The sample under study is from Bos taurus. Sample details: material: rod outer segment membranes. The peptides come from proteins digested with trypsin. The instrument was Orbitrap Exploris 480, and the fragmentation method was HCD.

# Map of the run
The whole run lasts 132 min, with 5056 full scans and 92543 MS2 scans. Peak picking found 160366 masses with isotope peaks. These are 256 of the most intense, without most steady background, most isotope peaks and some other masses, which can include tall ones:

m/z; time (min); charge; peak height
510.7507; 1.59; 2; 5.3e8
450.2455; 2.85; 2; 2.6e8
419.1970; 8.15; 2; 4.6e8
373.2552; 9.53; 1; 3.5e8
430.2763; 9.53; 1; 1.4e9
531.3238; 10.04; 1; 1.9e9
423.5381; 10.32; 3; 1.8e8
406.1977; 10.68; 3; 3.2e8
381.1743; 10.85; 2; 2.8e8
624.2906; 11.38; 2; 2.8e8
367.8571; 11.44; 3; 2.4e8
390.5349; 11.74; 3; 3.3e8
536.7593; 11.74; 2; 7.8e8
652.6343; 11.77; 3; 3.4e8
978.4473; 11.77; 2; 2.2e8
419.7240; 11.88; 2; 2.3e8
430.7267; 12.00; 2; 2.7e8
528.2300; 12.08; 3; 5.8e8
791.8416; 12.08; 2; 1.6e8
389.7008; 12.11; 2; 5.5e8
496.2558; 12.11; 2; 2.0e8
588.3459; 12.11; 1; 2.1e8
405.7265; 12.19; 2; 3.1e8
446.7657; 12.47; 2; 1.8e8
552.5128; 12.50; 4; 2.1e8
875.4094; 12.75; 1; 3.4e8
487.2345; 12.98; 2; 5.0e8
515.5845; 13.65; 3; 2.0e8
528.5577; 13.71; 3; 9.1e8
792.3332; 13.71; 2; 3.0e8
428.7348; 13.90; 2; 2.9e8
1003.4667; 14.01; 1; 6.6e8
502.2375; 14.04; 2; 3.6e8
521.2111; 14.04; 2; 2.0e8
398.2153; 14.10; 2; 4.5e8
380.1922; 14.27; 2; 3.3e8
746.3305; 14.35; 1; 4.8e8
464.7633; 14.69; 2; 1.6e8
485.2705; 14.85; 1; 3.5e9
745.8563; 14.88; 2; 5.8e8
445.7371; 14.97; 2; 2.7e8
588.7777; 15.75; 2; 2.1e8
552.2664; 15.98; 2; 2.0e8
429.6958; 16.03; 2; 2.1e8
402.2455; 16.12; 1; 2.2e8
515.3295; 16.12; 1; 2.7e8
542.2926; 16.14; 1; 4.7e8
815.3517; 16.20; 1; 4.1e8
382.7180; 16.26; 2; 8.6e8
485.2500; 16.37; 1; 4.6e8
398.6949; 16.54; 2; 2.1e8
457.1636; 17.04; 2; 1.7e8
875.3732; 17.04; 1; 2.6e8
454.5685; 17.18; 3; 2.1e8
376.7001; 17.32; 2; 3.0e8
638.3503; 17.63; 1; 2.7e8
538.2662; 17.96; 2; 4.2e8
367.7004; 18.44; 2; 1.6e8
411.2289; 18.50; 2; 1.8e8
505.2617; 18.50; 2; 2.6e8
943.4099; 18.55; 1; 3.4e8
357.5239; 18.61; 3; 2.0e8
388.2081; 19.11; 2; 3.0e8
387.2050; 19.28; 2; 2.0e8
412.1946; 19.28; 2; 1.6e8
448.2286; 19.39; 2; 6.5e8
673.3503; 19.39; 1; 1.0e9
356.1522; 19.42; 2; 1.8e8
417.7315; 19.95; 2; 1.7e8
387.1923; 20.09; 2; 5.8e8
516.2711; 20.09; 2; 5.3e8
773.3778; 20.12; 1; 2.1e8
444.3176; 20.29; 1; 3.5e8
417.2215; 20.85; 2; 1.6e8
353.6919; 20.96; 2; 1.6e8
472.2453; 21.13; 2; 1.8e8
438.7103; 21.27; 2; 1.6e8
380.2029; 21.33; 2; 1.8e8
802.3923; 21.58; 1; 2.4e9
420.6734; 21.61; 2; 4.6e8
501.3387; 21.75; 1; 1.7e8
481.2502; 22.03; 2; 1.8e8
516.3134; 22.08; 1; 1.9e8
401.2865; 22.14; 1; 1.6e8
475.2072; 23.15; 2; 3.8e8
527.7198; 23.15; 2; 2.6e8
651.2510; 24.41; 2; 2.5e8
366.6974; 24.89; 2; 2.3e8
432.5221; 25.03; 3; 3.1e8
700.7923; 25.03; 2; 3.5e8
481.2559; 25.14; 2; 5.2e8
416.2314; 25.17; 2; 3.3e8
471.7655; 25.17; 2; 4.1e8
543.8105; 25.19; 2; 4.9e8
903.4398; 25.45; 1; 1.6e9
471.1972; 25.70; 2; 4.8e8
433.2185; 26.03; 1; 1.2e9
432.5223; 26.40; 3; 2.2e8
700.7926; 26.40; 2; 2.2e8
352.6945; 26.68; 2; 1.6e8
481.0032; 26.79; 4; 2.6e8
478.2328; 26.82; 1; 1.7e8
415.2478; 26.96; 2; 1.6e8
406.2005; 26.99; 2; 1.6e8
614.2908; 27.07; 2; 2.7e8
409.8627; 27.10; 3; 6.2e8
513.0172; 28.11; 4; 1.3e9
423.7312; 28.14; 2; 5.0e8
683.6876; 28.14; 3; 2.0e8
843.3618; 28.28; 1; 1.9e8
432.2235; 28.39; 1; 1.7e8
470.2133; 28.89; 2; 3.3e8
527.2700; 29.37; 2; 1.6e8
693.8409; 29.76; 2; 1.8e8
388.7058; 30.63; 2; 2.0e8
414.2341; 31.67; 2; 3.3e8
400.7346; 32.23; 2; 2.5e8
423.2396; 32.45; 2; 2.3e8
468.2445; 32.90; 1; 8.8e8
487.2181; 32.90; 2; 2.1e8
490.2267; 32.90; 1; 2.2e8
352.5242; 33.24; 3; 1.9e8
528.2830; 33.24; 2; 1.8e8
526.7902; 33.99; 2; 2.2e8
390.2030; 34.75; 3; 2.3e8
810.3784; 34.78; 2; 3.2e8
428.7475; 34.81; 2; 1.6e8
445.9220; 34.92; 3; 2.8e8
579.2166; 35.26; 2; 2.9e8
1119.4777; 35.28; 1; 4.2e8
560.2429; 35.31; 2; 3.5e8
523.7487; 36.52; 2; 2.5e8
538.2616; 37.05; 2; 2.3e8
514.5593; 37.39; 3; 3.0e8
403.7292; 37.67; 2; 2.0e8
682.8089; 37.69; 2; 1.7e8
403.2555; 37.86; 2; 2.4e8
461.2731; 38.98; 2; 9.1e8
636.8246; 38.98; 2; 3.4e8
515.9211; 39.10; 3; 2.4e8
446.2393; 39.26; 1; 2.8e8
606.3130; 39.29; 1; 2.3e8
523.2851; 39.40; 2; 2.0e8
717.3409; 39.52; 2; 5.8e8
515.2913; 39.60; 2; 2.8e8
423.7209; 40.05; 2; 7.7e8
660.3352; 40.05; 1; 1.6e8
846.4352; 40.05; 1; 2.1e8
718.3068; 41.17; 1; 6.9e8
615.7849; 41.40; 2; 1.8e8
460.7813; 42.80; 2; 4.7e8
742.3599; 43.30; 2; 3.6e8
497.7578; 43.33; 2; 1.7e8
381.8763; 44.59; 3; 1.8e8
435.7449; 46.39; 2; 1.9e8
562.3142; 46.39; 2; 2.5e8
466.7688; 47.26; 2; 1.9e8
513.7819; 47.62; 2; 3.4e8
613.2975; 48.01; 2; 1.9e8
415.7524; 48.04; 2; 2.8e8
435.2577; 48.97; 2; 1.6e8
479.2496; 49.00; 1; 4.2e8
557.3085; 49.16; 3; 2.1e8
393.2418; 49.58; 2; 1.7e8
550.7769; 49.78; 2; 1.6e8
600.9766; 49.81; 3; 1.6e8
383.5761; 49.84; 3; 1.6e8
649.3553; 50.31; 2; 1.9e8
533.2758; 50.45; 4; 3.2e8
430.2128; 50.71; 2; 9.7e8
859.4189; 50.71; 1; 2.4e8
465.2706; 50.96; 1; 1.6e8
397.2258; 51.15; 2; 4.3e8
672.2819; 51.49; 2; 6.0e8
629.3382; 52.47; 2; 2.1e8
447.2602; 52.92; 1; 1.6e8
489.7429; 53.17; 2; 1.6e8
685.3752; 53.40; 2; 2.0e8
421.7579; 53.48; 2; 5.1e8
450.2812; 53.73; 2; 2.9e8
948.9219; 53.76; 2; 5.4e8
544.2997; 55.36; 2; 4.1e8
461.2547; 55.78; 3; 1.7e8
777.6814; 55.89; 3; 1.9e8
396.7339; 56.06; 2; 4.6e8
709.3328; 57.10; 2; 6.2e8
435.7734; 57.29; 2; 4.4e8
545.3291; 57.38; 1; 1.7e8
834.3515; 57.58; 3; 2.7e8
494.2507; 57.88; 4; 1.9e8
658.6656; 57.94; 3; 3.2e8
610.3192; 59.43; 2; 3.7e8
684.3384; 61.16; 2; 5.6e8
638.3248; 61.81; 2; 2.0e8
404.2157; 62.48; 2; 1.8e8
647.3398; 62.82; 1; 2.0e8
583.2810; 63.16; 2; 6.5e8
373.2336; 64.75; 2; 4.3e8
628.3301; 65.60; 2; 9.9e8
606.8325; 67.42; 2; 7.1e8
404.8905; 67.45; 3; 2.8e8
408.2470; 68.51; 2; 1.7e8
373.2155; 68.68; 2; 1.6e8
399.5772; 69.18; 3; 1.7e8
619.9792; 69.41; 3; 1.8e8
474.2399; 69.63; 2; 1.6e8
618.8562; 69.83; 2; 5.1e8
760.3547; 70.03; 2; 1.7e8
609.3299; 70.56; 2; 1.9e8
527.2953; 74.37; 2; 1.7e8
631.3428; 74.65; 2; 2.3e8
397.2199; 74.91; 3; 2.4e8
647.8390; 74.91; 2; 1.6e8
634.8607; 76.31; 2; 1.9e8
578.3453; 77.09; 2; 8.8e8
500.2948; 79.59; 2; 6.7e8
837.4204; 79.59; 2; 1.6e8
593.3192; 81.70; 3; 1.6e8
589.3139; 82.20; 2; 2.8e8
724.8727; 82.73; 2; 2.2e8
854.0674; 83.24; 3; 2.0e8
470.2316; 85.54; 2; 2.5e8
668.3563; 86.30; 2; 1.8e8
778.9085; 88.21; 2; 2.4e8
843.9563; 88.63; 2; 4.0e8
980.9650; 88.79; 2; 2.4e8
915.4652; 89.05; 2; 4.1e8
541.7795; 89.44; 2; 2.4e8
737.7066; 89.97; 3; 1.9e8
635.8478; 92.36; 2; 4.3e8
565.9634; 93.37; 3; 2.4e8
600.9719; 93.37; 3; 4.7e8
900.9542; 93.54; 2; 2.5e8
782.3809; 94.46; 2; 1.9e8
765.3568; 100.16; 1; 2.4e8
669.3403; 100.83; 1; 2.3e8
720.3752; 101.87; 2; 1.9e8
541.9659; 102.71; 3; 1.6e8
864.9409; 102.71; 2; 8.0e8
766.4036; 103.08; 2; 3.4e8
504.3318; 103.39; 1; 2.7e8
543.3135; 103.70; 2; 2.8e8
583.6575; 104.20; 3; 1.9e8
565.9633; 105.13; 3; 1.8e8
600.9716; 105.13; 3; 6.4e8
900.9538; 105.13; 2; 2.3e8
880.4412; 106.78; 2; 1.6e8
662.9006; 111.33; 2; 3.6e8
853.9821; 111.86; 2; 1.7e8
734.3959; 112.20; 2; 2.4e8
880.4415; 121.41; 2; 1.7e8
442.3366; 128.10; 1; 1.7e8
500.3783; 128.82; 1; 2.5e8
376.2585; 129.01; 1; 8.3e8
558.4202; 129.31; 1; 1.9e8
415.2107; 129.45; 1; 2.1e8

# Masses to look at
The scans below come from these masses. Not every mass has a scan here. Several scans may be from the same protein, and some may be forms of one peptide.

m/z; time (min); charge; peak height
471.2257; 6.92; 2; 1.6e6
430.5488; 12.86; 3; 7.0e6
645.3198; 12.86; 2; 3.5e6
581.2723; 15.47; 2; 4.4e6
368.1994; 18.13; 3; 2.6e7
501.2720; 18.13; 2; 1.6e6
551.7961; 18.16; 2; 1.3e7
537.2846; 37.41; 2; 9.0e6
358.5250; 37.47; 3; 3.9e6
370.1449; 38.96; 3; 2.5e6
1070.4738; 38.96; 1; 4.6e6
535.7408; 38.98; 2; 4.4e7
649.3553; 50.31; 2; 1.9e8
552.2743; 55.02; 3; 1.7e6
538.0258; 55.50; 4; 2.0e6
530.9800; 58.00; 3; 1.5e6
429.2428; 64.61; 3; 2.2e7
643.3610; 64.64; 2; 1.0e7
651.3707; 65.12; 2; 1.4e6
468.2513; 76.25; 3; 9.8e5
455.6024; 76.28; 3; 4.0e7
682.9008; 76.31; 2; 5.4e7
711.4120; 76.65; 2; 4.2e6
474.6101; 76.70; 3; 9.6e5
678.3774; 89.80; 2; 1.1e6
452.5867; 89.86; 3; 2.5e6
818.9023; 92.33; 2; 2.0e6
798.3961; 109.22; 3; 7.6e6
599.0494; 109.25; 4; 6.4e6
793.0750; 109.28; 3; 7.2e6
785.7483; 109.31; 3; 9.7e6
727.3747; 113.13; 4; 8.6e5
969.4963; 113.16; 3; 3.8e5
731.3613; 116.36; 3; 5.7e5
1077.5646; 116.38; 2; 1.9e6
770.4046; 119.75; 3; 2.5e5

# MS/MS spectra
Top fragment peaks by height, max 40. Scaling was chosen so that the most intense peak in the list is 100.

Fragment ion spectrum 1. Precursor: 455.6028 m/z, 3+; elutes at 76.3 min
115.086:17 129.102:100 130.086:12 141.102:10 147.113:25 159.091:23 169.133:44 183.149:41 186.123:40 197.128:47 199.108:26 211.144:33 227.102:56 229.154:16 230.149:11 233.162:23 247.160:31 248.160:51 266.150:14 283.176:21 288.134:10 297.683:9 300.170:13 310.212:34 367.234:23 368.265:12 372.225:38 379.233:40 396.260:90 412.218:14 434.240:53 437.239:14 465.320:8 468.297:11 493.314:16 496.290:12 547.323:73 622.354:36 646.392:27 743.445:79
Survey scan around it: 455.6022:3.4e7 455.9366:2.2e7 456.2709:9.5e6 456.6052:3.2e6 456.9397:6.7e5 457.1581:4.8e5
Best hit: GKPLPEPVLWTK (99%)
Fragment assignments:
- 147.11: y1
- 248.16: y2
- 434.24: y3
- 547.32: y4
- 646.39: y5
- 743.45: y6
- 372.23: y6(2+)
- 186.12: b2
- 283.18: b3
- 396.26: b4
- 493.31: b5
- 247.16: b5(2+)
- 622.35: b6
- 129.10: y1-18
- 130.09: y1-17
- 230.15: y2-18
- 266.15: b3-17
- 379.23: b4-17
- 368.27: a4
- 465.32: a5
- 169.13: int PV-28
- 183.15: int PL-28
- 197.13: int PV
- 199.11: int PE-28
- 211.14: int PL
- 227.10: int PE
- 288.13: int WT
- 300.17: int LW
- 310.21: int PVL
- 437.24: int PLPE
- 496.29: int PVLW
- 159.09: imm. W

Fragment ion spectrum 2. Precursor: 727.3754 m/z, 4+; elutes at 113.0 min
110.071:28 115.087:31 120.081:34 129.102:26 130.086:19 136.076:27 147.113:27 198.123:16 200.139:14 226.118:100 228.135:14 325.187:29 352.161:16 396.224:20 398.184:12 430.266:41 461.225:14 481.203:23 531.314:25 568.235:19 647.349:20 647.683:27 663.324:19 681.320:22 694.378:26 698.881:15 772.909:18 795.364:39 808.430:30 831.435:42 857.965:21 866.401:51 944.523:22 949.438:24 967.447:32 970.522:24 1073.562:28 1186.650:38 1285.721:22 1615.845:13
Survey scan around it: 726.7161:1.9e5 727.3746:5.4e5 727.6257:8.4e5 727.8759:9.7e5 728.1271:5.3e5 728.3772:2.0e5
Best hit: VDHESLNATPQVAMQVLEIHYTPSVK (99%)
Fragment assignments:
- 147.11: y1
- 430.27: y4
- 531.31: y5
- 694.38: y6
- 831.44: y7
- 944.52: y8
- 1073.56: y9
- 1186.65: y10
- 396.22: y10(3+)
- 1285.72: y11
- 772.91: y13(2+)
- 1615.85: y14
- 808.43: y14(2+)
- 857.97: y15(2+)
- 970.52: y17(2+)
- 647.35: y17(3+)
- 352.16: b3
- 481.20: b4
- 568.24: b5
- 681.32: b6
- 795.36: b7
- 398.18: b7(2+)
- 866.40: b8
- 967.45: b9
- 129.10: y1-18
- 130.09: y1-17
- 698.88: y12-17(2+)
- 949.44: b9-18
- 198.12: int PQ-28
- 200.14: int LN-28
- 226.12: int PQ
- 228.14: int LN
- 325.19: int PQV
- 110.07: imm. H
- 136.08: imm. Y
- 647.68: y17(3+) M+1

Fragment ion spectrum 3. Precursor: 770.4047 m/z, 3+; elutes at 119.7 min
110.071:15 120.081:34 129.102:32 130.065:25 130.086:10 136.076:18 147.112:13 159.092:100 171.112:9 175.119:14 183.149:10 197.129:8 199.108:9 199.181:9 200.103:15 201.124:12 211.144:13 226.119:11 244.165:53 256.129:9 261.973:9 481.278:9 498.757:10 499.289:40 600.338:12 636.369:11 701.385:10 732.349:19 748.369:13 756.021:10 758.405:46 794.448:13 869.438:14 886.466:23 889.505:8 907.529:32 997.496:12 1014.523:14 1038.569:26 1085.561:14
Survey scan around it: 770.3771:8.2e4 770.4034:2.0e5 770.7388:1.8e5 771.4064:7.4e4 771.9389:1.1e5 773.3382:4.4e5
Best hit: SPQPLLTGLMWAQQGTTPGTPK (99%)
Fragment assignments:
- 147.11: y1
- 244.17: y2
- 499.29: y5
- 600.34: y6
- 701.39: y7
- 758.41: y8
- 886.47: y9
- 1014.52: y10
- 1085.56: y11
- 636.37: b6
- 794.45: b8
- 907.53: b9
- 1038.57: b10
- 129.10: y1-18
- 130.09: y1-17
- 481.28: y5-18
- 869.44: y9-17
- 997.50: y10-17
- 498.76: y10-18(2+)
- 171.11: int GL
- 183.15: int PL-28
- 199.11: int TP
- 200.10: int AQ
- 211.14: int PL
- 226.12: int PQ
- 256.13: int TPG
- 159.09: imm. W

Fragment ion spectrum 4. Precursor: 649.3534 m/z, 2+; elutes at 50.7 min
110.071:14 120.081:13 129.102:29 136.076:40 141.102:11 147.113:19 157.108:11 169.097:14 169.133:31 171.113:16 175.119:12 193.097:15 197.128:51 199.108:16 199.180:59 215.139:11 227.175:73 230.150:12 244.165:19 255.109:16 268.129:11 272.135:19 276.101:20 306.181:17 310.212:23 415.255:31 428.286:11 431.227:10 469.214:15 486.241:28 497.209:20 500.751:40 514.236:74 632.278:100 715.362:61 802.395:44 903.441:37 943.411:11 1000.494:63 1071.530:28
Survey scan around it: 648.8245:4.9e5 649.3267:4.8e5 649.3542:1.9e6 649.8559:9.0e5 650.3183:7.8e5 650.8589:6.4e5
Best hit: LLAPTSPGDTTPK (99%)
Fragment assignments:
- 147.11: y1
- 244.17: y2
- 715.36: y7
- 802.40: y8
- 903.44: y9
- 1000.49: y10
- 500.75: y10(2+)
- 1071.53: y11
- 227.18: b2
- 129.10: y1-18
- 199.18: a2

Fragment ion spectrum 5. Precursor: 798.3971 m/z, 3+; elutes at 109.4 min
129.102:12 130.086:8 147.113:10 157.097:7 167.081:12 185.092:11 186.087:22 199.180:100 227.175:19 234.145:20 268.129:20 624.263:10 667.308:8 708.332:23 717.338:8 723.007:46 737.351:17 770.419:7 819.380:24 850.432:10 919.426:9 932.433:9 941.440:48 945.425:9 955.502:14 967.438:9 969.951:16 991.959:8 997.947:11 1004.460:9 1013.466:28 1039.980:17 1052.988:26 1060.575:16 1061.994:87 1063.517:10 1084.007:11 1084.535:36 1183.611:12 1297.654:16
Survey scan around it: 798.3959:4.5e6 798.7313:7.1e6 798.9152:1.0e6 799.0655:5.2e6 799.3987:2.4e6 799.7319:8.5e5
Best hit: IIPSTPFPQEGQPLILTC[+57.0215]ESK, carrying a calcium ion in place of two protons (+37.947 Da) at an undetermined site (90%)
Fragment assignments:
- 147.11: y1
- 234.15: y2
- 624.26: y5
- 737.35: y6
- 850.43: y7
- 1060.58: y9
- 819.38: y14(2+)
- 941.44: y16(2+)
- 991.96: y17(2+)
- 1084.01: y19(2+)
- 723.01: y19(3+)
- 227.18: b2
- 129.10: y1-18
- 130.09: y1-17
- 932.43: y16-18(2+)
- 199.18: a2

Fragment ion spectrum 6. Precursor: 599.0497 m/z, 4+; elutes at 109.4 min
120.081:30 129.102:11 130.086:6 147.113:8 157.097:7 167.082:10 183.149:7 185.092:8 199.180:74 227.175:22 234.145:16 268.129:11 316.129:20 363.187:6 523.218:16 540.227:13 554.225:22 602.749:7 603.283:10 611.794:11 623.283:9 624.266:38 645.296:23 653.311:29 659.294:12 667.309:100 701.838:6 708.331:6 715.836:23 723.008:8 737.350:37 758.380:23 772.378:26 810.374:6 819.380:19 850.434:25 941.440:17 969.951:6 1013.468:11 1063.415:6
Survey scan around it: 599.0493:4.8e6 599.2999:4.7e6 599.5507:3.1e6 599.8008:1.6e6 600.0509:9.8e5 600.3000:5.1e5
Same neutral mass as scan 5, at another charge and at about the same time. Shared peaks include that scan's b2, y1, y2, y5, y6, y7, y14(2+) and y16(2+).
Best hit: IIPSTPFPQEGQPLILTC[+57.0215]ESK and a calcium ion in place of two protons (+37.947 Da), position not fixed by the fragments (90%)
Fragment assignments:
- 147.11: y1
- 234.15: y2
- 363.19: y3
- 523.22: y4
- 624.27: y5
- 737.35: y6
- 850.43: y7
- 819.38: y14(2+)
- 941.44: y16(2+)
- 227.18: b2
- 129.10: y1-18
- 130.09: y1-17
- 810.37: y14-18(2+)
- 199.18: a2
- 157.10: int PS-28
- 167.08: int PS-18
- 185.09: int PS
- 120.08: imm. F

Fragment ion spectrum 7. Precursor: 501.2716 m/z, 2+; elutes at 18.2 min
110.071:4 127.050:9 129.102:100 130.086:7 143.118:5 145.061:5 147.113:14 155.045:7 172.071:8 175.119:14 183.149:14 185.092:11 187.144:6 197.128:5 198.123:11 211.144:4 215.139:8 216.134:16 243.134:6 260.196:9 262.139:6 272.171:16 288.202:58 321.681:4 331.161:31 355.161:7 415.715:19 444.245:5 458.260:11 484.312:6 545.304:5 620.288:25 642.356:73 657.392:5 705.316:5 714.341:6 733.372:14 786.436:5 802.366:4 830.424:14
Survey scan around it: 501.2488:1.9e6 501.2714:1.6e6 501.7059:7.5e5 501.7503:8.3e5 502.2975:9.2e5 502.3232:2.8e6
Best hit: SGSKPAADIR (99%)
Fragment assignments:
- 175.12: y1
- 288.20: y2
- 545.30: y5
- 642.36: y6
- 321.68: y6(2+)
- 145.06: b2
- 714.34: b8
- 127.05: b2-18
- 355.16: int PAAD

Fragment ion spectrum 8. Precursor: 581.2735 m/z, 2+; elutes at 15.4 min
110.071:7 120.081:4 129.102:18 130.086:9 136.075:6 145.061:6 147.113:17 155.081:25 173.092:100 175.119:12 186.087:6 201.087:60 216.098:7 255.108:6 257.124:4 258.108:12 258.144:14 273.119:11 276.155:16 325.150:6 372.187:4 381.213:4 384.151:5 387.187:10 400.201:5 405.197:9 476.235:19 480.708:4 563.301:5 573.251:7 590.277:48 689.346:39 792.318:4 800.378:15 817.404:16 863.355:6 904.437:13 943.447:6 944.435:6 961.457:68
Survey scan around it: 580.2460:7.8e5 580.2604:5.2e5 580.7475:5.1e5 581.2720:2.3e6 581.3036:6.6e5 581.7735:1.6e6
Best hit: AEGSQVNAEEK (99%)
Fragment assignments:
- 147.11: y1
- 276.16: y2
- 405.20: y3
- 476.24: y4
- 590.28: y5
- 689.35: y6
- 817.40: y7
- 904.44: y8
- 961.46: y9
- 201.09: b2
- 258.11: b3
- 129.10: y1-18
- 130.09: y1-17
- 258.14: y2-18
- 387.19: y3-18
- 573.25: y5-17
- 800.38: y7-17
- 400.20: y7-18(2+)
- 943.45: y9-18
- 944.44: y9-17
- 173.09: a2
- 145.06: int GS
- 186.09: int NA
- 216.10: int SQ
- 255.11: int GSQ-18
- 273.12: int GSQ
- 372.19: int GSQV

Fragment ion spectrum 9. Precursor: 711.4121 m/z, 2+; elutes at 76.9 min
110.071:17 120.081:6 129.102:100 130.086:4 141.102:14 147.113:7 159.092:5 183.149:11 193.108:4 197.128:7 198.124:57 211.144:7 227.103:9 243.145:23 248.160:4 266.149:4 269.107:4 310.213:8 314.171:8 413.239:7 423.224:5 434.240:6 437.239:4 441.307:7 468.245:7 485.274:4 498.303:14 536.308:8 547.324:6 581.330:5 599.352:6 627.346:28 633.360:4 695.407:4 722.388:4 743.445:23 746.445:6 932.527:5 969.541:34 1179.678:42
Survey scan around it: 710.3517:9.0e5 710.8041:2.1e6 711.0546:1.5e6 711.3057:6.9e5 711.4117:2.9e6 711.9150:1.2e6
Against scan 1, this peptide measures about 57.02 Da heavier. Shared peaks include scan 1's y1, y2, y3, y4 and y6. Moved by the same mass: scan 1's b2 to 243.15.
Best hit: [+57.0215]-GKPLPEPVLWTK (65%); alternatively GK[+57.0215]PLPEPVLWTK (10%); alternatively another sequence or form (25%)
Fragment assignments, assuming the first:
- 147.11: y1
- 248.16: y2
- 434.24: y3
- 547.32: y4
- 743.45: y6
- 969.54: y8
- 485.27: y8(2+)
- 1179.68: y10
- 243.15: b2
- 129.10: y1-18
- 130.09: y1-17
- 310.21: int PVL
- 423.22: int PEPV
- 437.24: int PLPE
- 536.31: int PEPVL
- 633.36: int PLPEPV
- 722.39: int PEPVLW
- 159.09: imm. W

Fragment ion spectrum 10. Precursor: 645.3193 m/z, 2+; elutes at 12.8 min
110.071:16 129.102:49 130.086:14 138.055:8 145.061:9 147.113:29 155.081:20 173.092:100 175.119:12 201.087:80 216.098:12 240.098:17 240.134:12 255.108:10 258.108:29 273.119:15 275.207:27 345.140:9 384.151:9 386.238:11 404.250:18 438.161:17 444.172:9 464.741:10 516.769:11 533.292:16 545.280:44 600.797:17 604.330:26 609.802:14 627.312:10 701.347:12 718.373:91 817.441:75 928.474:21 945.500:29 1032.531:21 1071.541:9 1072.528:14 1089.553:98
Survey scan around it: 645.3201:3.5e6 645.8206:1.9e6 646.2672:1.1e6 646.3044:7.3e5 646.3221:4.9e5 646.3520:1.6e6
Compared with scan 8, this peptide measures about 128.09 Da heavier. Shared peaks include that scan's b2, b3 and y1. Moved by the same mass: that scan's y2 to 404.25 (y3 here), y3 to 533.29 (y4 here), y4 to 604.33 (y5 here), y5 to 718.37 (y6 here), y6 to 817.44 (y7 here).
Best hit: AEGSQVNAEEKK (99%)
Fragment assignments:
- 147.11: y1
- 275.21: y2
- 404.25: y3
- 533.29: y4
- 604.33: y5
- 718.37: y6
- 817.44: y7
- 945.50: y8
- 1032.53: y9
- 516.77: y9(2+)
- 1089.55: y10
- 545.28: y10(2+)
- 609.80: y11(2+)
- 201.09: b2
- 258.11: b3
- 345.14: b4
- 129.10: y1-18
- 130.09: y1-17
- 386.24: y3-18
- 701.35: y6-17
- 928.47: y8-17
- 464.74: y8-17(2+)
- 1071.54: y10-18
- 1072.53: y10-17
- 600.80: y11-18(2+)
- 240.10: b3-18
- 173.09: a2
- 145.06: int GS
- 216.10: int SQ
- 255.11: int GSQ-18
- 273.12: int GSQ
- 444.17: int NAEE

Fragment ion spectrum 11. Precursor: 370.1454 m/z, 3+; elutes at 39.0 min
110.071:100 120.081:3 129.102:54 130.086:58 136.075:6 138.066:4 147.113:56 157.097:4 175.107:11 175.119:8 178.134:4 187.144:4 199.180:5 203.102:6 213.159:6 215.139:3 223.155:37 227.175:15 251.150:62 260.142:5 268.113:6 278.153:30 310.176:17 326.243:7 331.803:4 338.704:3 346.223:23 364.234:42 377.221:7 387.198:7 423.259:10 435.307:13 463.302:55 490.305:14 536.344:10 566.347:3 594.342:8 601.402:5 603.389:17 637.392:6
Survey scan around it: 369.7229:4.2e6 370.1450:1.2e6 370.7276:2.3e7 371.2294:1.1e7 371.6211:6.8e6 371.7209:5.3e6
Best hit: unassigned

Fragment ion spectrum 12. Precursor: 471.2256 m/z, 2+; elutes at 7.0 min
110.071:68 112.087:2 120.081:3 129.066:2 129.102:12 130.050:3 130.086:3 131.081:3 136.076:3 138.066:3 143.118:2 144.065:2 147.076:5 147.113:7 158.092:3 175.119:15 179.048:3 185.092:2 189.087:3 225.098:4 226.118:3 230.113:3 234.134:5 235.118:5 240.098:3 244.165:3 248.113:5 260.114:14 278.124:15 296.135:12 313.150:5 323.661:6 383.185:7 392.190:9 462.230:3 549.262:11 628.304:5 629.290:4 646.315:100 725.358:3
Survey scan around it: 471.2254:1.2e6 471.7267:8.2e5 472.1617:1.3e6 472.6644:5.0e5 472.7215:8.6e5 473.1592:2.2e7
Best hit: ASHPSASER (99%)
Fragment assignments:
- 175.12: y1
- 462.23: y4
- 549.26: y5
- 646.32: y6
- 323.66: y6(2+)
- 392.19: y7(2+)
- 296.14: b3
- 158.09: y1-17
- 628.30: y6-18
- 629.29: y6-17
- 383.19: y7-18(2+)
- 278.12: b3-18
- 131.08: a2
- 185.09: int PS
- 225.10: int SH
- 235.12: int HP
- 110.07: imm. H
- 112.09: imm. R-17

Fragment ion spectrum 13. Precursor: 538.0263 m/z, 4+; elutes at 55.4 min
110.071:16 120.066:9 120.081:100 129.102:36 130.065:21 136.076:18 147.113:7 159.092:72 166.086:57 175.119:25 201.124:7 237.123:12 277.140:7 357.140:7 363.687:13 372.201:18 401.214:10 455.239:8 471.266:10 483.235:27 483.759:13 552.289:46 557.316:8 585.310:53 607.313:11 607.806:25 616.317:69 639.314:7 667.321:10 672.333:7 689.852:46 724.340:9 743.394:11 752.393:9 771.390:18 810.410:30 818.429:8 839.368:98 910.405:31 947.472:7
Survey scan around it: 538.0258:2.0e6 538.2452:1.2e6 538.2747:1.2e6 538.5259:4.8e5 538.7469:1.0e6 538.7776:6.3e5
Best hit: SRLNNWFQHRPPGASPER (99%)
Fragment assignments:
- 175.12: y1
- 401.21: y3
- 810.41: y8
- 483.76: y9(2+)
- 552.29: y10(2+)
- 616.32: y11(2+)
- 689.85: y12(2+)
- 471.27: b4
- 585.31: b5
- 771.39: b6
- 607.31: y11-18(2+)
- 607.81: y11-17(2+)
- 557.32: a5
- 743.39: a6
- 110.07: imm. H
- 120.08: imm. F
- 159.09: imm. W

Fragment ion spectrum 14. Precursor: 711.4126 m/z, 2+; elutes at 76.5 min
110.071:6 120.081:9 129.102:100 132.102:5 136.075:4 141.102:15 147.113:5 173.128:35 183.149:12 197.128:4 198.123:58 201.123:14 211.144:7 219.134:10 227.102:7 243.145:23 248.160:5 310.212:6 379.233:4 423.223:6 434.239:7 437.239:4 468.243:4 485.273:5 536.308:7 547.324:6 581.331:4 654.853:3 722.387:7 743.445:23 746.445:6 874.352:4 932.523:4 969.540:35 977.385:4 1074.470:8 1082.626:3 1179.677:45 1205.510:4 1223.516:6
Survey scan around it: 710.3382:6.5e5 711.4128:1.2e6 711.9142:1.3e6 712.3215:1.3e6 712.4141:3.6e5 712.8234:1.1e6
Compared with scan 1, the neutral mass is about 57.02 Da heavier. The peaks in common include scan 1's y1, y2, y3, y4 and y6. Shifted by that mass: scan 1's b2 to 243.15.
Best hit: [+57.0215]-GKPLPEPVLWTK (65%); alternatively GK[+57.0215]PLPEPVLWTK (10%); alternatively another sequence or form (25%)
Fragment assignments, assuming the first:
- 147.11: y1
- 248.16: y2
- 434.24: y3
- 547.32: y4
- 743.45: y6
- 969.54: y8
- 485.27: y8(2+)
- 1082.63: y9
- 1179.68: y10
- 243.15: b2
- 129.10: y1-18
- 581.33: y10-18(2+)
- 310.21: int PVL
- 423.22: int PEPV
- 437.24: int PLPE
- 536.31: int PEPVL
- 722.39: int PEPVLW

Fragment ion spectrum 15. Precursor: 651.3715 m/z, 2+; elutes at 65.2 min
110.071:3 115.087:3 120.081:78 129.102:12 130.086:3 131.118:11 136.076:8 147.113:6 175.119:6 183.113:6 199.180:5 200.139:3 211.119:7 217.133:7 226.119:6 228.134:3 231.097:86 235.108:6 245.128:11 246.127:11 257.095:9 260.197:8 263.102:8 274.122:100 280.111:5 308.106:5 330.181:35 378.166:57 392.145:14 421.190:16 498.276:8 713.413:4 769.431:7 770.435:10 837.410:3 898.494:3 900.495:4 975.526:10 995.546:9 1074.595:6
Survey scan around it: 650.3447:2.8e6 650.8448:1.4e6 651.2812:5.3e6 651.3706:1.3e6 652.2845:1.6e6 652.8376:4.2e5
Best hit: ARVPSEFLVQR (90%)
Fragment assignments:
- 175.12: y1
- 975.53: y8
- 1074.60: y9
- 900.50: b8
- 211.12: b2-17
- 120.08: imm. F

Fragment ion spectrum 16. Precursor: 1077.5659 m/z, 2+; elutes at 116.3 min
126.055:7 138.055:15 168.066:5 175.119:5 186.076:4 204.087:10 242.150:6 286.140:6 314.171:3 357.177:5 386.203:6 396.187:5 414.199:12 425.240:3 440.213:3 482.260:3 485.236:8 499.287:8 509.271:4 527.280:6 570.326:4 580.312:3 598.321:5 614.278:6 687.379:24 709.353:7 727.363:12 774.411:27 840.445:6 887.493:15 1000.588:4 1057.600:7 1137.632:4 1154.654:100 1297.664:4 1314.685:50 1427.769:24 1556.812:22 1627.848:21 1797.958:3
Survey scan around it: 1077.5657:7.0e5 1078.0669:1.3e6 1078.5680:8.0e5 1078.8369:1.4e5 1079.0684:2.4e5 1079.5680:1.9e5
Best hit: LGDAGLAELC[+57.0215]PGLLSPSSQLR (99%)
Fragment assignments:
- 175.12: y1
- 687.38: y6
- 774.41: y7
- 887.49: y8
- 1000.59: y9
- 1057.60: y10
- 1154.65: y11
- 1314.69: y12
- 1427.77: y13
- 1556.81: y14
- 1627.85: y15
- 1797.96: y17
- 286.14: b3
- 357.18: b4
- 414.20: b5
- 527.28: b6
- 598.32: b7
- 727.36: b8
- 840.45: b9
- 1137.63: y11-17
- 1297.66: y12-17
- 396.19: b5-18
- 509.27: b6-18
- 580.31: b7-18
- 709.35: b8-18
- 386.20: a5
- 499.29: a6
- 570.33: a7
- 242.15: int QL
- 314.17: int LAE

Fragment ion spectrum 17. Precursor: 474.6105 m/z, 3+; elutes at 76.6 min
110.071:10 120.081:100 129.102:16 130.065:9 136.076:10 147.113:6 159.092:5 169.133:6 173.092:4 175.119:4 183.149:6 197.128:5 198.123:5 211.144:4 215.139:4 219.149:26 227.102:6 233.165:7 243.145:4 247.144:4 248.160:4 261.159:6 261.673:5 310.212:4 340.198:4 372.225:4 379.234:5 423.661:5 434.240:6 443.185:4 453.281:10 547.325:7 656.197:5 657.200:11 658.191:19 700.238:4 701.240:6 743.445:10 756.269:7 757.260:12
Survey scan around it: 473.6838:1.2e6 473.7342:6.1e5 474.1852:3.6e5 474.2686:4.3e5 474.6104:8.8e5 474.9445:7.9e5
Relative to scan 1, this peptide measures about 57.02 Da heavier. The peaks in common include scan 1's y1, y2, y3, y4, y6 and y6(2+). Shifted by that mass: that scan's b2 to 243.15, b3 to 340.20, b4 to 453.28.
Best hit: [+57.0215]-GKPLPEPVLWTK (65%); alternatively GK[+57.0215]PLPEPVLWTK (5%); alternatively another sequence or form (30%)
Fragment assignments, assuming the first:
- 147.11: y1
- 248.16: y2
- 434.24: y3
- 547.33: y4
- 743.45: y6
- 372.23: y6(2+)
- 243.15: b2
- 340.20: b3
- 453.28: b4
- 129.10: y1-18
- 159.09: imm. W

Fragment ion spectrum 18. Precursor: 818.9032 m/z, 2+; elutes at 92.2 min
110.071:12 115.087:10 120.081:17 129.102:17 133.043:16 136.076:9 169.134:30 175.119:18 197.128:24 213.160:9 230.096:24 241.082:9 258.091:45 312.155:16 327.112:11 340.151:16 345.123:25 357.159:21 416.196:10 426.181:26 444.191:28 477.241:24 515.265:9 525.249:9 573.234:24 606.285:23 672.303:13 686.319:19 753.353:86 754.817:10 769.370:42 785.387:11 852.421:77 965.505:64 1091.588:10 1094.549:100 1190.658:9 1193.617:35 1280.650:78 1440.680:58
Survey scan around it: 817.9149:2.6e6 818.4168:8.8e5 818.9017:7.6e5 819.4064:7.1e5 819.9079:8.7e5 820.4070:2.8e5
Best hit: VPC[+57.0215]SVELVFESGSAR (99%)
Fragment assignments:
- 175.12: y1
- 477.24: y5
- 606.29: y6
- 753.35: y7
- 852.42: y8
- 965.51: y9
- 1094.55: y10
- 1193.62: y11
- 1280.65: y12
- 1440.68: y13
- 769.37: y14(2+)
- 197.13: b2
- 357.16: b3
- 444.19: b4
- 672.30: b6
- 785.39: b7
- 426.18: b4-18
- 525.25: b5-18
- 169.13: a2
- 416.20: a4
- 213.16: int LV
- 230.10: int PC[+57.0215]-28
- 258.09: int PC[+57.0215]
- 327.11: int PC[+57.0215]S-18
- 345.12: int PC[+57.0215]S
- 573.23: int PC[+57.0215]SVE
- 686.32: int PC[+57.0215]SVEL
- 120.08: imm. F
- 133.04: imm. C(cam)

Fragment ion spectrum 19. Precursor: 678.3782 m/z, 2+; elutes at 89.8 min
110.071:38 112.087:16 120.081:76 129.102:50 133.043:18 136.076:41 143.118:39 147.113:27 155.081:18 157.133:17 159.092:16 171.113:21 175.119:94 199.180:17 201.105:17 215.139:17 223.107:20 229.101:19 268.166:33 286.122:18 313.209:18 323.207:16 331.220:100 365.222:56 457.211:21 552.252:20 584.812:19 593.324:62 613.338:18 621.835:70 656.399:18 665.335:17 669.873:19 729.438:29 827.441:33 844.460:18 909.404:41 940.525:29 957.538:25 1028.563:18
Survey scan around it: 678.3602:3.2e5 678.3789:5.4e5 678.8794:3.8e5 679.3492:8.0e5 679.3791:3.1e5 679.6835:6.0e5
Best hit: LGPMLDVLADRR (99%)
Fragment assignments:
- 175.12: y1
- 331.22: y2
- 729.44: y6
- 365.22: y6(2+)
- 844.46: y7
- 593.32: y10(2+)
- 621.84: y11(2+)
- 171.11: b2
- 268.17: b3
- 313.21: y2-18
- 613.34: y5-17
- 827.44: y7-17
- 940.53: y8-17
- 584.81: y10-17(2+)
- 143.12: a2
- 155.08: int GP
- 201.11: int PM-28
- 229.10: int PM
- 286.12: int GPM
- 457.21: int PMLD
- 112.09: imm. R-17

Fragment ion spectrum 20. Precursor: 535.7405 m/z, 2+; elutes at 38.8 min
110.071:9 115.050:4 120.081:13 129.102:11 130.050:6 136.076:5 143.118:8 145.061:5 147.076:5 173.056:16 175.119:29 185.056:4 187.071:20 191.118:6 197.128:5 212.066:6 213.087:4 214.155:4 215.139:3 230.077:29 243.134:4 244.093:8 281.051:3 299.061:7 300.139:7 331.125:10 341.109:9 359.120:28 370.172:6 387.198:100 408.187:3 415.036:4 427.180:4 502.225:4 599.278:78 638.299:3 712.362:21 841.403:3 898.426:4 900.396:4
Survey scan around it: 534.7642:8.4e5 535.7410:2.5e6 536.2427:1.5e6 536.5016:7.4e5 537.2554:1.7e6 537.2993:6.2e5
Best hit: DGGELPDPDR (99%)
Fragment assignments:
- 175.12: y1
- 387.20: y3
- 502.23: y4
- 599.28: y5
- 300.14: y5(2+)
- 712.36: y6
- 841.40: y7
- 898.43: y8
- 173.06: b2
- 230.08: b3
- 359.12: b4
- 370.17: y3-17
- 212.07: b3-18
- 341.11: b4-18
- 145.06: a2
- 331.13: a4
- 115.05: int GG
- 187.07: int GE
- 213.09: int PD
- 215.14: int EL-28
- 243.13: int EL
- 244.09: int GGE

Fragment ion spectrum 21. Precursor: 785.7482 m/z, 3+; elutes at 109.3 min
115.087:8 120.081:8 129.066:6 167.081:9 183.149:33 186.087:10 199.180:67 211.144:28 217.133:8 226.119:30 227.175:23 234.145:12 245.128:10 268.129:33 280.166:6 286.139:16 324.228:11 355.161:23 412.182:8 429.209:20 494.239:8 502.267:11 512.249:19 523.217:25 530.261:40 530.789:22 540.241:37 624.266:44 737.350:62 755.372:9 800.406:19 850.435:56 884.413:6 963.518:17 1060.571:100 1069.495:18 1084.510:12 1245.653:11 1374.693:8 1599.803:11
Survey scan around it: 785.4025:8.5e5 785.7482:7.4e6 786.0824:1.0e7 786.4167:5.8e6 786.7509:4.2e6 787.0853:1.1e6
Relative to scan 5, this peptide measures about 37.95 Da lighter. The peaks in common include that scan's b2, y2, y5, y6, y7 and y9. Moved by the same mass, divided by the ion's charge: scan 5's y14(2+) to 800.41.
Best hit: IIPSTPFPQEGQPLILTC[+57.0215]ESK (99%)
Fragment assignments:
- 234.15: y2
- 523.22: y4
- 624.27: y5
- 737.35: y6
- 850.44: y7
- 963.52: y8
- 1060.57: y9
- 530.79: y9(2+)
- 1245.65: y11
- 1374.69: y12
- 1599.80: y14
- 800.41: y14(2+)
- 227.18: b2
- 324.23: b3
- 199.18: a2
- 183.15: int IP-28
- 186.09: int GQ
- 211.14: int IP
- 217.13: int PF-28
- 226.12: int PQ
- 245.13: int PF
- 268.13: int PST-18
- 286.14: int PST
- 355.16: int PQE
- 412.18: int PQEG
- 530.26: int PSTPF
- 540.24: int PQEGQ
- 120.08: imm. F

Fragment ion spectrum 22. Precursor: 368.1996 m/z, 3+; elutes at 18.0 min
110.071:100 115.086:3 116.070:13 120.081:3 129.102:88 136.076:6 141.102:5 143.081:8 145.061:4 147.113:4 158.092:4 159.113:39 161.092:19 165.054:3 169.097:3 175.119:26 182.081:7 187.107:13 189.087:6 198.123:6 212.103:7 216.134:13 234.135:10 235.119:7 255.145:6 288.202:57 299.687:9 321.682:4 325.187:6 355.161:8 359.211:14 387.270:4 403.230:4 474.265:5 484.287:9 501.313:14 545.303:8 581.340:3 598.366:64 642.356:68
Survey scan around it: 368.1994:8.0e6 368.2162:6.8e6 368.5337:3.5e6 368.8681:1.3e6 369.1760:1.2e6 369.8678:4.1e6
Compared with scan 7, this peptide measures about 101.05 Da heavier. The two peak together, so the shorter may have broken off the longer in the ion source. The peaks in common include that scan's y1, y2, y5, y6 and y6(2+).
Best hit: TSGSKPAADIR (99%)
Fragment assignments:
- 175.12: y1
- 288.20: y2
- 403.23: y3
- 474.27: y4
- 545.30: y5
- 642.36: y6
- 321.68: y6(2+)
- 189.09: b2
- 158.09: y1-17
- 161.09: a2
- 355.16: int PAAD

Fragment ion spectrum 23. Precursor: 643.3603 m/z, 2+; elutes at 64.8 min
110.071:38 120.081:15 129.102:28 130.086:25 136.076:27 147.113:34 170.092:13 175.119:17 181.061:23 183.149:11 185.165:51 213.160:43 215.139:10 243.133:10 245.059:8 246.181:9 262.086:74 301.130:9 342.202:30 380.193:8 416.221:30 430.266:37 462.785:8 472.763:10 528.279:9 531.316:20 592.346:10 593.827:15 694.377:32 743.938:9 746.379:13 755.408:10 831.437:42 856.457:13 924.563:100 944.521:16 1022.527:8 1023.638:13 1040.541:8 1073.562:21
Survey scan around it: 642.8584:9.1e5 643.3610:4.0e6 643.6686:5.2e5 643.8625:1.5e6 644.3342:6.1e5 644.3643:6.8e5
Relative to scan 2, the neutral mass is about 1620.77 Da lighter. Shared peaks include that scan's y1, y4, y5, y6, y7, y8 and y9.
Best hit: VLEIHYTPSVK (99%)
Fragment assignments:
- 147.11: y1
- 246.18: y2
- 430.27: y4
- 531.32: y5
- 694.38: y6
- 831.44: y7
- 416.22: y7(2+)
- 944.52: y8
- 472.76: y8(2+)
- 1073.56: y9
- 593.83: y10(2+)
- 213.16: b2
- 342.20: b3
- 592.35: b5
- 755.41: b6
- 856.46: b7
- 1040.54: b9
- 129.10: y1-18
- 130.09: y1-17
- 528.28: y9-18(2+)
- 1022.53: b9-18
- 185.17: a2
- 215.14: int LE-28
- 243.13: int LE
- 301.13: int HY
- 380.19: int EIH
- 110.07: imm. H
- 136.08: imm. Y

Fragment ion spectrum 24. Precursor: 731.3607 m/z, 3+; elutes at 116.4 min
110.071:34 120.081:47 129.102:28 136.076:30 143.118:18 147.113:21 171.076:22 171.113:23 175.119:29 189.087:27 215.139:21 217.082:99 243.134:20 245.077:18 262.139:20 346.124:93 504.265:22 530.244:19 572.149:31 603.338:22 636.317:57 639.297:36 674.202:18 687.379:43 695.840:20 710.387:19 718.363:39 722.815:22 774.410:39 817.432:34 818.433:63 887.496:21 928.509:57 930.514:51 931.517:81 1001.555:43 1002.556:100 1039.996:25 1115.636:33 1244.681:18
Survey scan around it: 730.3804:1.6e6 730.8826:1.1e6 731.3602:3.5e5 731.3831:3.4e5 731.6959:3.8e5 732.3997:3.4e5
Best hit: LGDAGLAELC[+57.0215]PGLLSPSSQLR plus a calcium ion in place of two protons (+37.947 Da), site not determined (40%); alternatively another sequence or form (60%)
Fragment assignments:
- 175.12: y1
- 687.38: y6
- 774.41: y7
- 887.50: y8
- 636.32: y18(3+)
- 1040.00: y20(2+)
- 171.11: b2
- 143.12: a2

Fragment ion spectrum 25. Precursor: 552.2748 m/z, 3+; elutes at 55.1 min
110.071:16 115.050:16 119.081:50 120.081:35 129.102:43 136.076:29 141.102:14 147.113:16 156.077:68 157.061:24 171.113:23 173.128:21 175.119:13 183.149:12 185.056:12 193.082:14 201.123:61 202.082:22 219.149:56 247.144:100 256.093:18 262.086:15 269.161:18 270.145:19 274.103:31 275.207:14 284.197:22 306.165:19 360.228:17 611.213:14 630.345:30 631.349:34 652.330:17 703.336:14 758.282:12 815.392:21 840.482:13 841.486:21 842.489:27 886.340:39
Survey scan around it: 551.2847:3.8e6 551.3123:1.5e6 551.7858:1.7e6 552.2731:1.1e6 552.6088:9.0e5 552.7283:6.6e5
Best hit: SNPAQQTLYFDDKK (90%)
Fragment assignments:
- 147.11: y1
- 275.21: y2
- 652.33: y5
- 815.39: y6
- 202.08: b2
- 129.10: y1-18
- 185.06: b2-17
- 120.08: imm. F
- 136.08: imm. Y

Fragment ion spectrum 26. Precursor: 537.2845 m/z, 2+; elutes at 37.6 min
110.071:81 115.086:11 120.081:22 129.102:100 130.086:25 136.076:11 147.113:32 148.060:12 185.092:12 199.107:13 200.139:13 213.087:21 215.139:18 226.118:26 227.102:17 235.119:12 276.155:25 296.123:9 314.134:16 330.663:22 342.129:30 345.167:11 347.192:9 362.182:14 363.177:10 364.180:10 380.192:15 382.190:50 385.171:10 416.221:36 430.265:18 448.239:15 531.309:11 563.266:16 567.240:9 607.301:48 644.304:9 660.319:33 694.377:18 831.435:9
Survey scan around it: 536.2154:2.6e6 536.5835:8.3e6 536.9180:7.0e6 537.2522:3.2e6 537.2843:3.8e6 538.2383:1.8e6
Against scan 23, this peptide measures about 212.15 Da lighter. Shared peaks include that scan's y1, y4, y5, y6, y7 and y7(2+). Moved by the same mass: that scan's b5 to 380.19 (b3 here), b7 to 644.30 (b5 here).
Best hit: EIHYTPSVK (99%)
Fragment assignments:
- 147.11: y1
- 430.27: y4
- 531.31: y5
- 694.38: y6
- 831.44: y7
- 416.22: y7(2+)
- 380.19: b3
- 644.30: b5
- 129.10: y1-18
- 130.09: y1-17
- 362.18: b3-18
- 215.14: a2
- 110.07: imm. H
- 136.08: imm. Y

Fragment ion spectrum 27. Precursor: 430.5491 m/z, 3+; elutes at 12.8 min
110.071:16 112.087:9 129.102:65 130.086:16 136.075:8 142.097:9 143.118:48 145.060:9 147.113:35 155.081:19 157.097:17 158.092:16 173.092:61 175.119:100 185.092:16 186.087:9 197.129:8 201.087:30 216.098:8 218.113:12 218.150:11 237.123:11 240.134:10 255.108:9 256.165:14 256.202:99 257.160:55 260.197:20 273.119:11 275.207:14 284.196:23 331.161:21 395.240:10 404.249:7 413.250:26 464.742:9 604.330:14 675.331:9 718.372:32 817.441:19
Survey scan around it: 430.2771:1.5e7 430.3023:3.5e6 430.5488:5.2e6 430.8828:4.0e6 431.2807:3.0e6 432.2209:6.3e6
Same neutral mass as scan 10, at another charge and at about the same time. Shared peaks include scan 10's b2, y1, y2, y3, y5, y6 and y7.
Best hit: AEGSQVNAEEKK (99%)
Fragment assignments:
- 147.11: y1
- 275.21: y2
- 404.25: y3
- 604.33: y5
- 718.37: y6
- 817.44: y7
- 201.09: b2
- 129.10: y1-18
- 130.09: y1-17
- 464.74: y8-17(2+)
- 173.09: a2
- 255.11: int GSQ-18
- 273.12: int GSQ

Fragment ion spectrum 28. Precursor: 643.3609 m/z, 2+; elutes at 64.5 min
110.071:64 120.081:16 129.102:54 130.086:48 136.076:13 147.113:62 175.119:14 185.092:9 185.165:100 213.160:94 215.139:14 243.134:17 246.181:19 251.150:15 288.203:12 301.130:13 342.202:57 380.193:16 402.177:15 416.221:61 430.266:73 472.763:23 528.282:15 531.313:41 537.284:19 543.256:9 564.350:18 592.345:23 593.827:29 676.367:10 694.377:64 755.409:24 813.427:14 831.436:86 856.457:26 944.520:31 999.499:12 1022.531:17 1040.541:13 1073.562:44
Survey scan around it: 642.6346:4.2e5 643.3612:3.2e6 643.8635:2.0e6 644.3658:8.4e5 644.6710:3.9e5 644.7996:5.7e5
The same precursor as scan 23 and at about the same time. Recurring here: that scan's y5, y6, y7, y7(2+), y8, y8(2+), y9 and y10(2+).
Best hit: VLEIHYTPSVK (99%)
Fragment assignments:
- 147.11: y1
- 246.18: y2
- 430.27: y4
- 531.31: y5
- 694.38: y6
- 831.44: y7
- 416.22: y7(2+)
- 944.52: y8
- 472.76: y8(2+)
- 1073.56: y9
- 537.28: y9(2+)
- 593.83: y10(2+)
- 213.16: b2
- 342.20: b3
- 592.35: b5
- 755.41: b6
- 856.46: b7
- 1040.54: b9
- 129.10: y1-18
- 130.09: y1-17
- 676.37: y6-18
- 813.43: y7-18
- 528.28: y9-18(2+)
- 1022.53: b9-18
- 185.17: a2
- 564.35: a5
- 185.09: int PS
- 215.14: int LE-28
- 243.13: int LE
- 251.15: int IH
- 301.13: int HY
- 380.19: int EIH
- 402.18: int HYT
- 543.26: int EIHY
- 110.07: imm. H
- 136.08: imm. Y

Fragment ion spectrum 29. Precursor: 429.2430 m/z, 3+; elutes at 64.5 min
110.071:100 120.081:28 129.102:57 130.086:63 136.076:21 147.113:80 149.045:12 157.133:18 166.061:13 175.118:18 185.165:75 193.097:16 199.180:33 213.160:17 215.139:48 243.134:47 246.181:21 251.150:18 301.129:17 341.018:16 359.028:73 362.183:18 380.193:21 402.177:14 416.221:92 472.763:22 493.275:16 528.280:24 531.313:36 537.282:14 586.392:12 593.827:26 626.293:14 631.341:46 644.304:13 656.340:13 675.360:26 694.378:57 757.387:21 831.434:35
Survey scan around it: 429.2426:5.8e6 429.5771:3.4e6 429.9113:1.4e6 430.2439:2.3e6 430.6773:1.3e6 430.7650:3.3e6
Same neutral mass as scan 28, at another charge and at about the same time. Recurring here: that scan's y2, y5, y6, y7, y7(2+), y8(2+), y9(2+) and y10(2+).
Best hit: VLEIHYTPSVK (99%)
Fragment assignments:
- 147.11: y1
- 246.18: y2
- 531.31: y5
- 694.38: y6
- 831.43: y7
- 416.22: y7(2+)
- 472.76: y8(2+)
- 537.28: y9(2+)
- 593.83: y10(2+)
- 213.16: b2
- 129.10: y1-18
- 130.09: y1-17
- 528.28: y9-18(2+)
- 185.17: a2
- 215.14: int LE-28
- 243.13: int LE
- 251.15: int IH
- 301.13: int HY
- 362.18: int EIH-18
- 380.19: int EIH
- 402.18: int HYT
- 493.28: int LEIH
- 110.07: imm. H
- 136.08: imm. Y

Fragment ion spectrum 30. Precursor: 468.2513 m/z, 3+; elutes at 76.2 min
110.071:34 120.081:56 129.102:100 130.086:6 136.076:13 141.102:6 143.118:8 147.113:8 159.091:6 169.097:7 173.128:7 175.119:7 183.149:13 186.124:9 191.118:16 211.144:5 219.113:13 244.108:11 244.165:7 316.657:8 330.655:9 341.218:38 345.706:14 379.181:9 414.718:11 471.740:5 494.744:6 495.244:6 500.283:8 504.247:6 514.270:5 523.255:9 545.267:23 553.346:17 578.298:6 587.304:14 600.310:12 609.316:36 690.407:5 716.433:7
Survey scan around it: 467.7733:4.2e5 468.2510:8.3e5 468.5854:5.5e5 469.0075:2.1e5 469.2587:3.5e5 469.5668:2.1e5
Best hit: GKPLPEPVLWTK with a calcium ion in place of two protons (+37.947 Da) (unlocalised) (90%)
Fragment assignments:
- 147.11: y1
- 504.25: y8(2+)
- 609.32: y10(2+)
- 186.12: b2
- 330.66: b6(2+)
- 379.18: b7(2+)
- 578.30: b10(2+)
- 129.10: y1-18
- 130.09: y1-17
- 495.24: y8-18(2+)
- 600.31: y10-18(2+)
- 169.10: b2-17
- 500.28: int VLWT
- 159.09: imm. W

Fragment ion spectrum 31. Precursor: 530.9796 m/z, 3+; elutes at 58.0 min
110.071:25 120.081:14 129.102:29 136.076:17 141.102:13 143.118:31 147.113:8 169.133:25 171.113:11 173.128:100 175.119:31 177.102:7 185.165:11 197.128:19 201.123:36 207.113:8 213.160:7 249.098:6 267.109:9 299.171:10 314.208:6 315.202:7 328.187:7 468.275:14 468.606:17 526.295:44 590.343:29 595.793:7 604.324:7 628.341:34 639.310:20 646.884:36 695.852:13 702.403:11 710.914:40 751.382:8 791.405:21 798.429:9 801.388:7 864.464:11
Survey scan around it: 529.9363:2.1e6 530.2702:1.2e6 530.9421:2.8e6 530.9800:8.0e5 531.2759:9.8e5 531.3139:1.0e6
Best hit: AVQLKPRPPQGLMR (99%)
Fragment assignments:
- 175.12: y1
- 604.32: y5
- 798.43: y7
- 526.30: y9(2+)
- 590.34: y10(2+)
- 646.88: y11(2+)
- 710.91: y12(2+)
- 171.11: b2
- 299.17: b3
- 702.40: y12-17(2+)
- 143.12: a2

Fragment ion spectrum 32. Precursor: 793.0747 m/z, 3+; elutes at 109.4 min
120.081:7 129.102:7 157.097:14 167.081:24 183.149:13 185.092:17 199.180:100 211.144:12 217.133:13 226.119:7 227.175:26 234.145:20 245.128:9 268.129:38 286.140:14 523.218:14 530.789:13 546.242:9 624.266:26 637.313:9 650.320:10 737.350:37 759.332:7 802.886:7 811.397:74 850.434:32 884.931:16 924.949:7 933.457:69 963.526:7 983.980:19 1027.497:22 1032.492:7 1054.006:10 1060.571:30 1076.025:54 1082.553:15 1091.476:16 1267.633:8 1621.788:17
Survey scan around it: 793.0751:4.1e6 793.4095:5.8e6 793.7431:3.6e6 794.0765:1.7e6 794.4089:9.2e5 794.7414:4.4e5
Compared with scan 21, this peptide measures about 21.98 Da heavier. The peaks in common include that scan's y2, y4, y5, y6, y7, y8, y9 and y9(2+). Shifted by that mass, divided by the ion's charge: that scan's y14 to 1621.79, y14(2+) to 811.40.
Best hit: IIPSTPFPQEGQPLILTC[+57.0215]ESK and a sodium ion in place of a proton (+21.982 Da), position not fixed by the fragments (90%)
Fragment assignments:
- 234.15: y2
- 523.22: y4
- 624.27: y5
- 737.35: y6
- 850.43: y7
- 963.53: y8
- 1060.57: y9
- 530.79: y9(2+)
- 1621.79: y14
- 811.40: y14(2+)
- 884.93: y15(2+)
- 933.46: y16(2+)
- 983.98: y17(2+)
- 1027.50: y18(2+)
- 1076.03: y19(2+)
- 227.18: b2
- 129.10: y1-18
- 802.89: y14-17(2+)
- 924.95: y16-17(2+)
- 199.18: a2
- 157.10: int PS-28
- 167.08: int PS-18
- 183.15: int IP-28
- 185.09: int PS
- 211.14: int IP
- 217.13: int PF-28
- 226.12: int PQ
- 245.13: int PF
- 268.13: int PST-18
- 286.14: int PST
- 120.08: imm. F

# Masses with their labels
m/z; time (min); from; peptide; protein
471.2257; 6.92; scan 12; ASHPSASER; MOGS
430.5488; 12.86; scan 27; AEGSQVNAEEKK; CADM2
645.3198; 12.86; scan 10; AEGSQVNAEEKK; CADM2
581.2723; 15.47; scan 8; AEGSQVNAEEK; CADM2
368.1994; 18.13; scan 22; TSGSKPAADIR; CADM2
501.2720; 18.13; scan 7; SGSKPAADIR; CADM2
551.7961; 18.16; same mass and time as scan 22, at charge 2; TSGSKPAADIR; CADM2
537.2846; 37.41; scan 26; EIHYTPSVK; CADM2
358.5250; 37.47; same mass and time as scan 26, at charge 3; EIHYTPSVK; CADM2
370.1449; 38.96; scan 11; unknown; -
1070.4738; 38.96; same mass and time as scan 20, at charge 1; DGGELPDPDR; CADM2
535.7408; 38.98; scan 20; DGGELPDPDR; CADM2
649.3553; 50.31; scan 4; LLAPTSPGDTTPK; MOGS
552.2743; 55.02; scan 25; SNPAQQTLYFDDKK; CADM2
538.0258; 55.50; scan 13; SRLNNWFQHRPPGASPER; MOGS
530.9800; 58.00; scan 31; AVQLKPRPPQGLMR; MOGS
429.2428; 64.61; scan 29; VLEIHYTPSVK; CADM2
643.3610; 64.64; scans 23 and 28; VLEIHYTPSVK; CADM2
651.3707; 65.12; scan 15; ARVPSEFLVQR; MOGS
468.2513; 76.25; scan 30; GKPLPEPVLWTK plus a calcium ion in place of two protons (+37.947 Da), site not determined; CADM2
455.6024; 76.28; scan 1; GKPLPEPVLWTK; CADM2
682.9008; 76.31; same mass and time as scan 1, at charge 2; GKPLPEPVLWTK; CADM2
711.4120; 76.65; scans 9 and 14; [+57.0215]-GKPLPEPVLWTK (uncertain); CADM2, if the peptide is right
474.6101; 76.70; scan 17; [+57.0215]-GKPLPEPVLWTK (uncertain); CADM2, if the peptide is right
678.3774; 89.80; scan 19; LGPMLDVLADRR; MOGS
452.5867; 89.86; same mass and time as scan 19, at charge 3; LGPMLDVLADRR; MOGS
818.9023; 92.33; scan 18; VPC[+57.0215]SVELVFESGSAR; MOGS
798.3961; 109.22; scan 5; IIPSTPFPQEGQPLILTC[+57.0215]ESK plus a calcium ion in place of two protons (+37.947 Da), site not determined; CADM2
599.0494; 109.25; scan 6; IIPSTPFPQEGQPLILTC[+57.0215]ESK and a calcium ion in place of two protons (+37.947 Da), position not fixed by the fragments; CADM2
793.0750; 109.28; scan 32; IIPSTPFPQEGQPLILTC[+57.0215]ESK, carrying a sodium ion in place of a proton (+21.982 Da) at an undetermined site; CADM2
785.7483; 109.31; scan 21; IIPSTPFPQEGQPLILTC[+57.0215]ESK; CADM2
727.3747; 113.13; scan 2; VDHESLNATPQVAMQVLEIHYTPSVK; CADM2
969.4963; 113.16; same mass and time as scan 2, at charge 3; VDHESLNATPQVAMQVLEIHYTPSVK; CADM2
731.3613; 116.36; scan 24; LGDAGLAELC[+57.0215]PGLLSPSSQLR with a calcium ion in place of two protons (+37.947 Da) (unlocalised) (only a guess); RNH1, if the peptide is right
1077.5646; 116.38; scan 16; LGDAGLAELC[+57.0215]PGLLSPSSQLR; RNH1
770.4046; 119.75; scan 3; SPQPLLTGLMWAQQGTTPGTPK; MOGS

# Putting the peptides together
- Scans 1, 2, 5, 6, 7, 8, 10, 20, 21, 22, 23, 25, 26, 27, 28, 29, 30 and 32: 11 peptides of Cell adhesion molecule 2 (CADM2, F1MEW6). These scans cover residues 59-72, 150-160, 207-275 and 422-433 of its 437 residues. Scans 9, 14 and 17 may belong here too.
- Scans 3, 4, 12, 13, 15, 18, 19 and 31: 8 peptides of Mannosyl-oligosaccharide glucosidase (MOGS, A0A3Q1M9D9). These scans cover residues 111-132, 244-256, 279-296, 330-344, 498-508, 590-598, 663-676 and 711-722 of its 839 residues.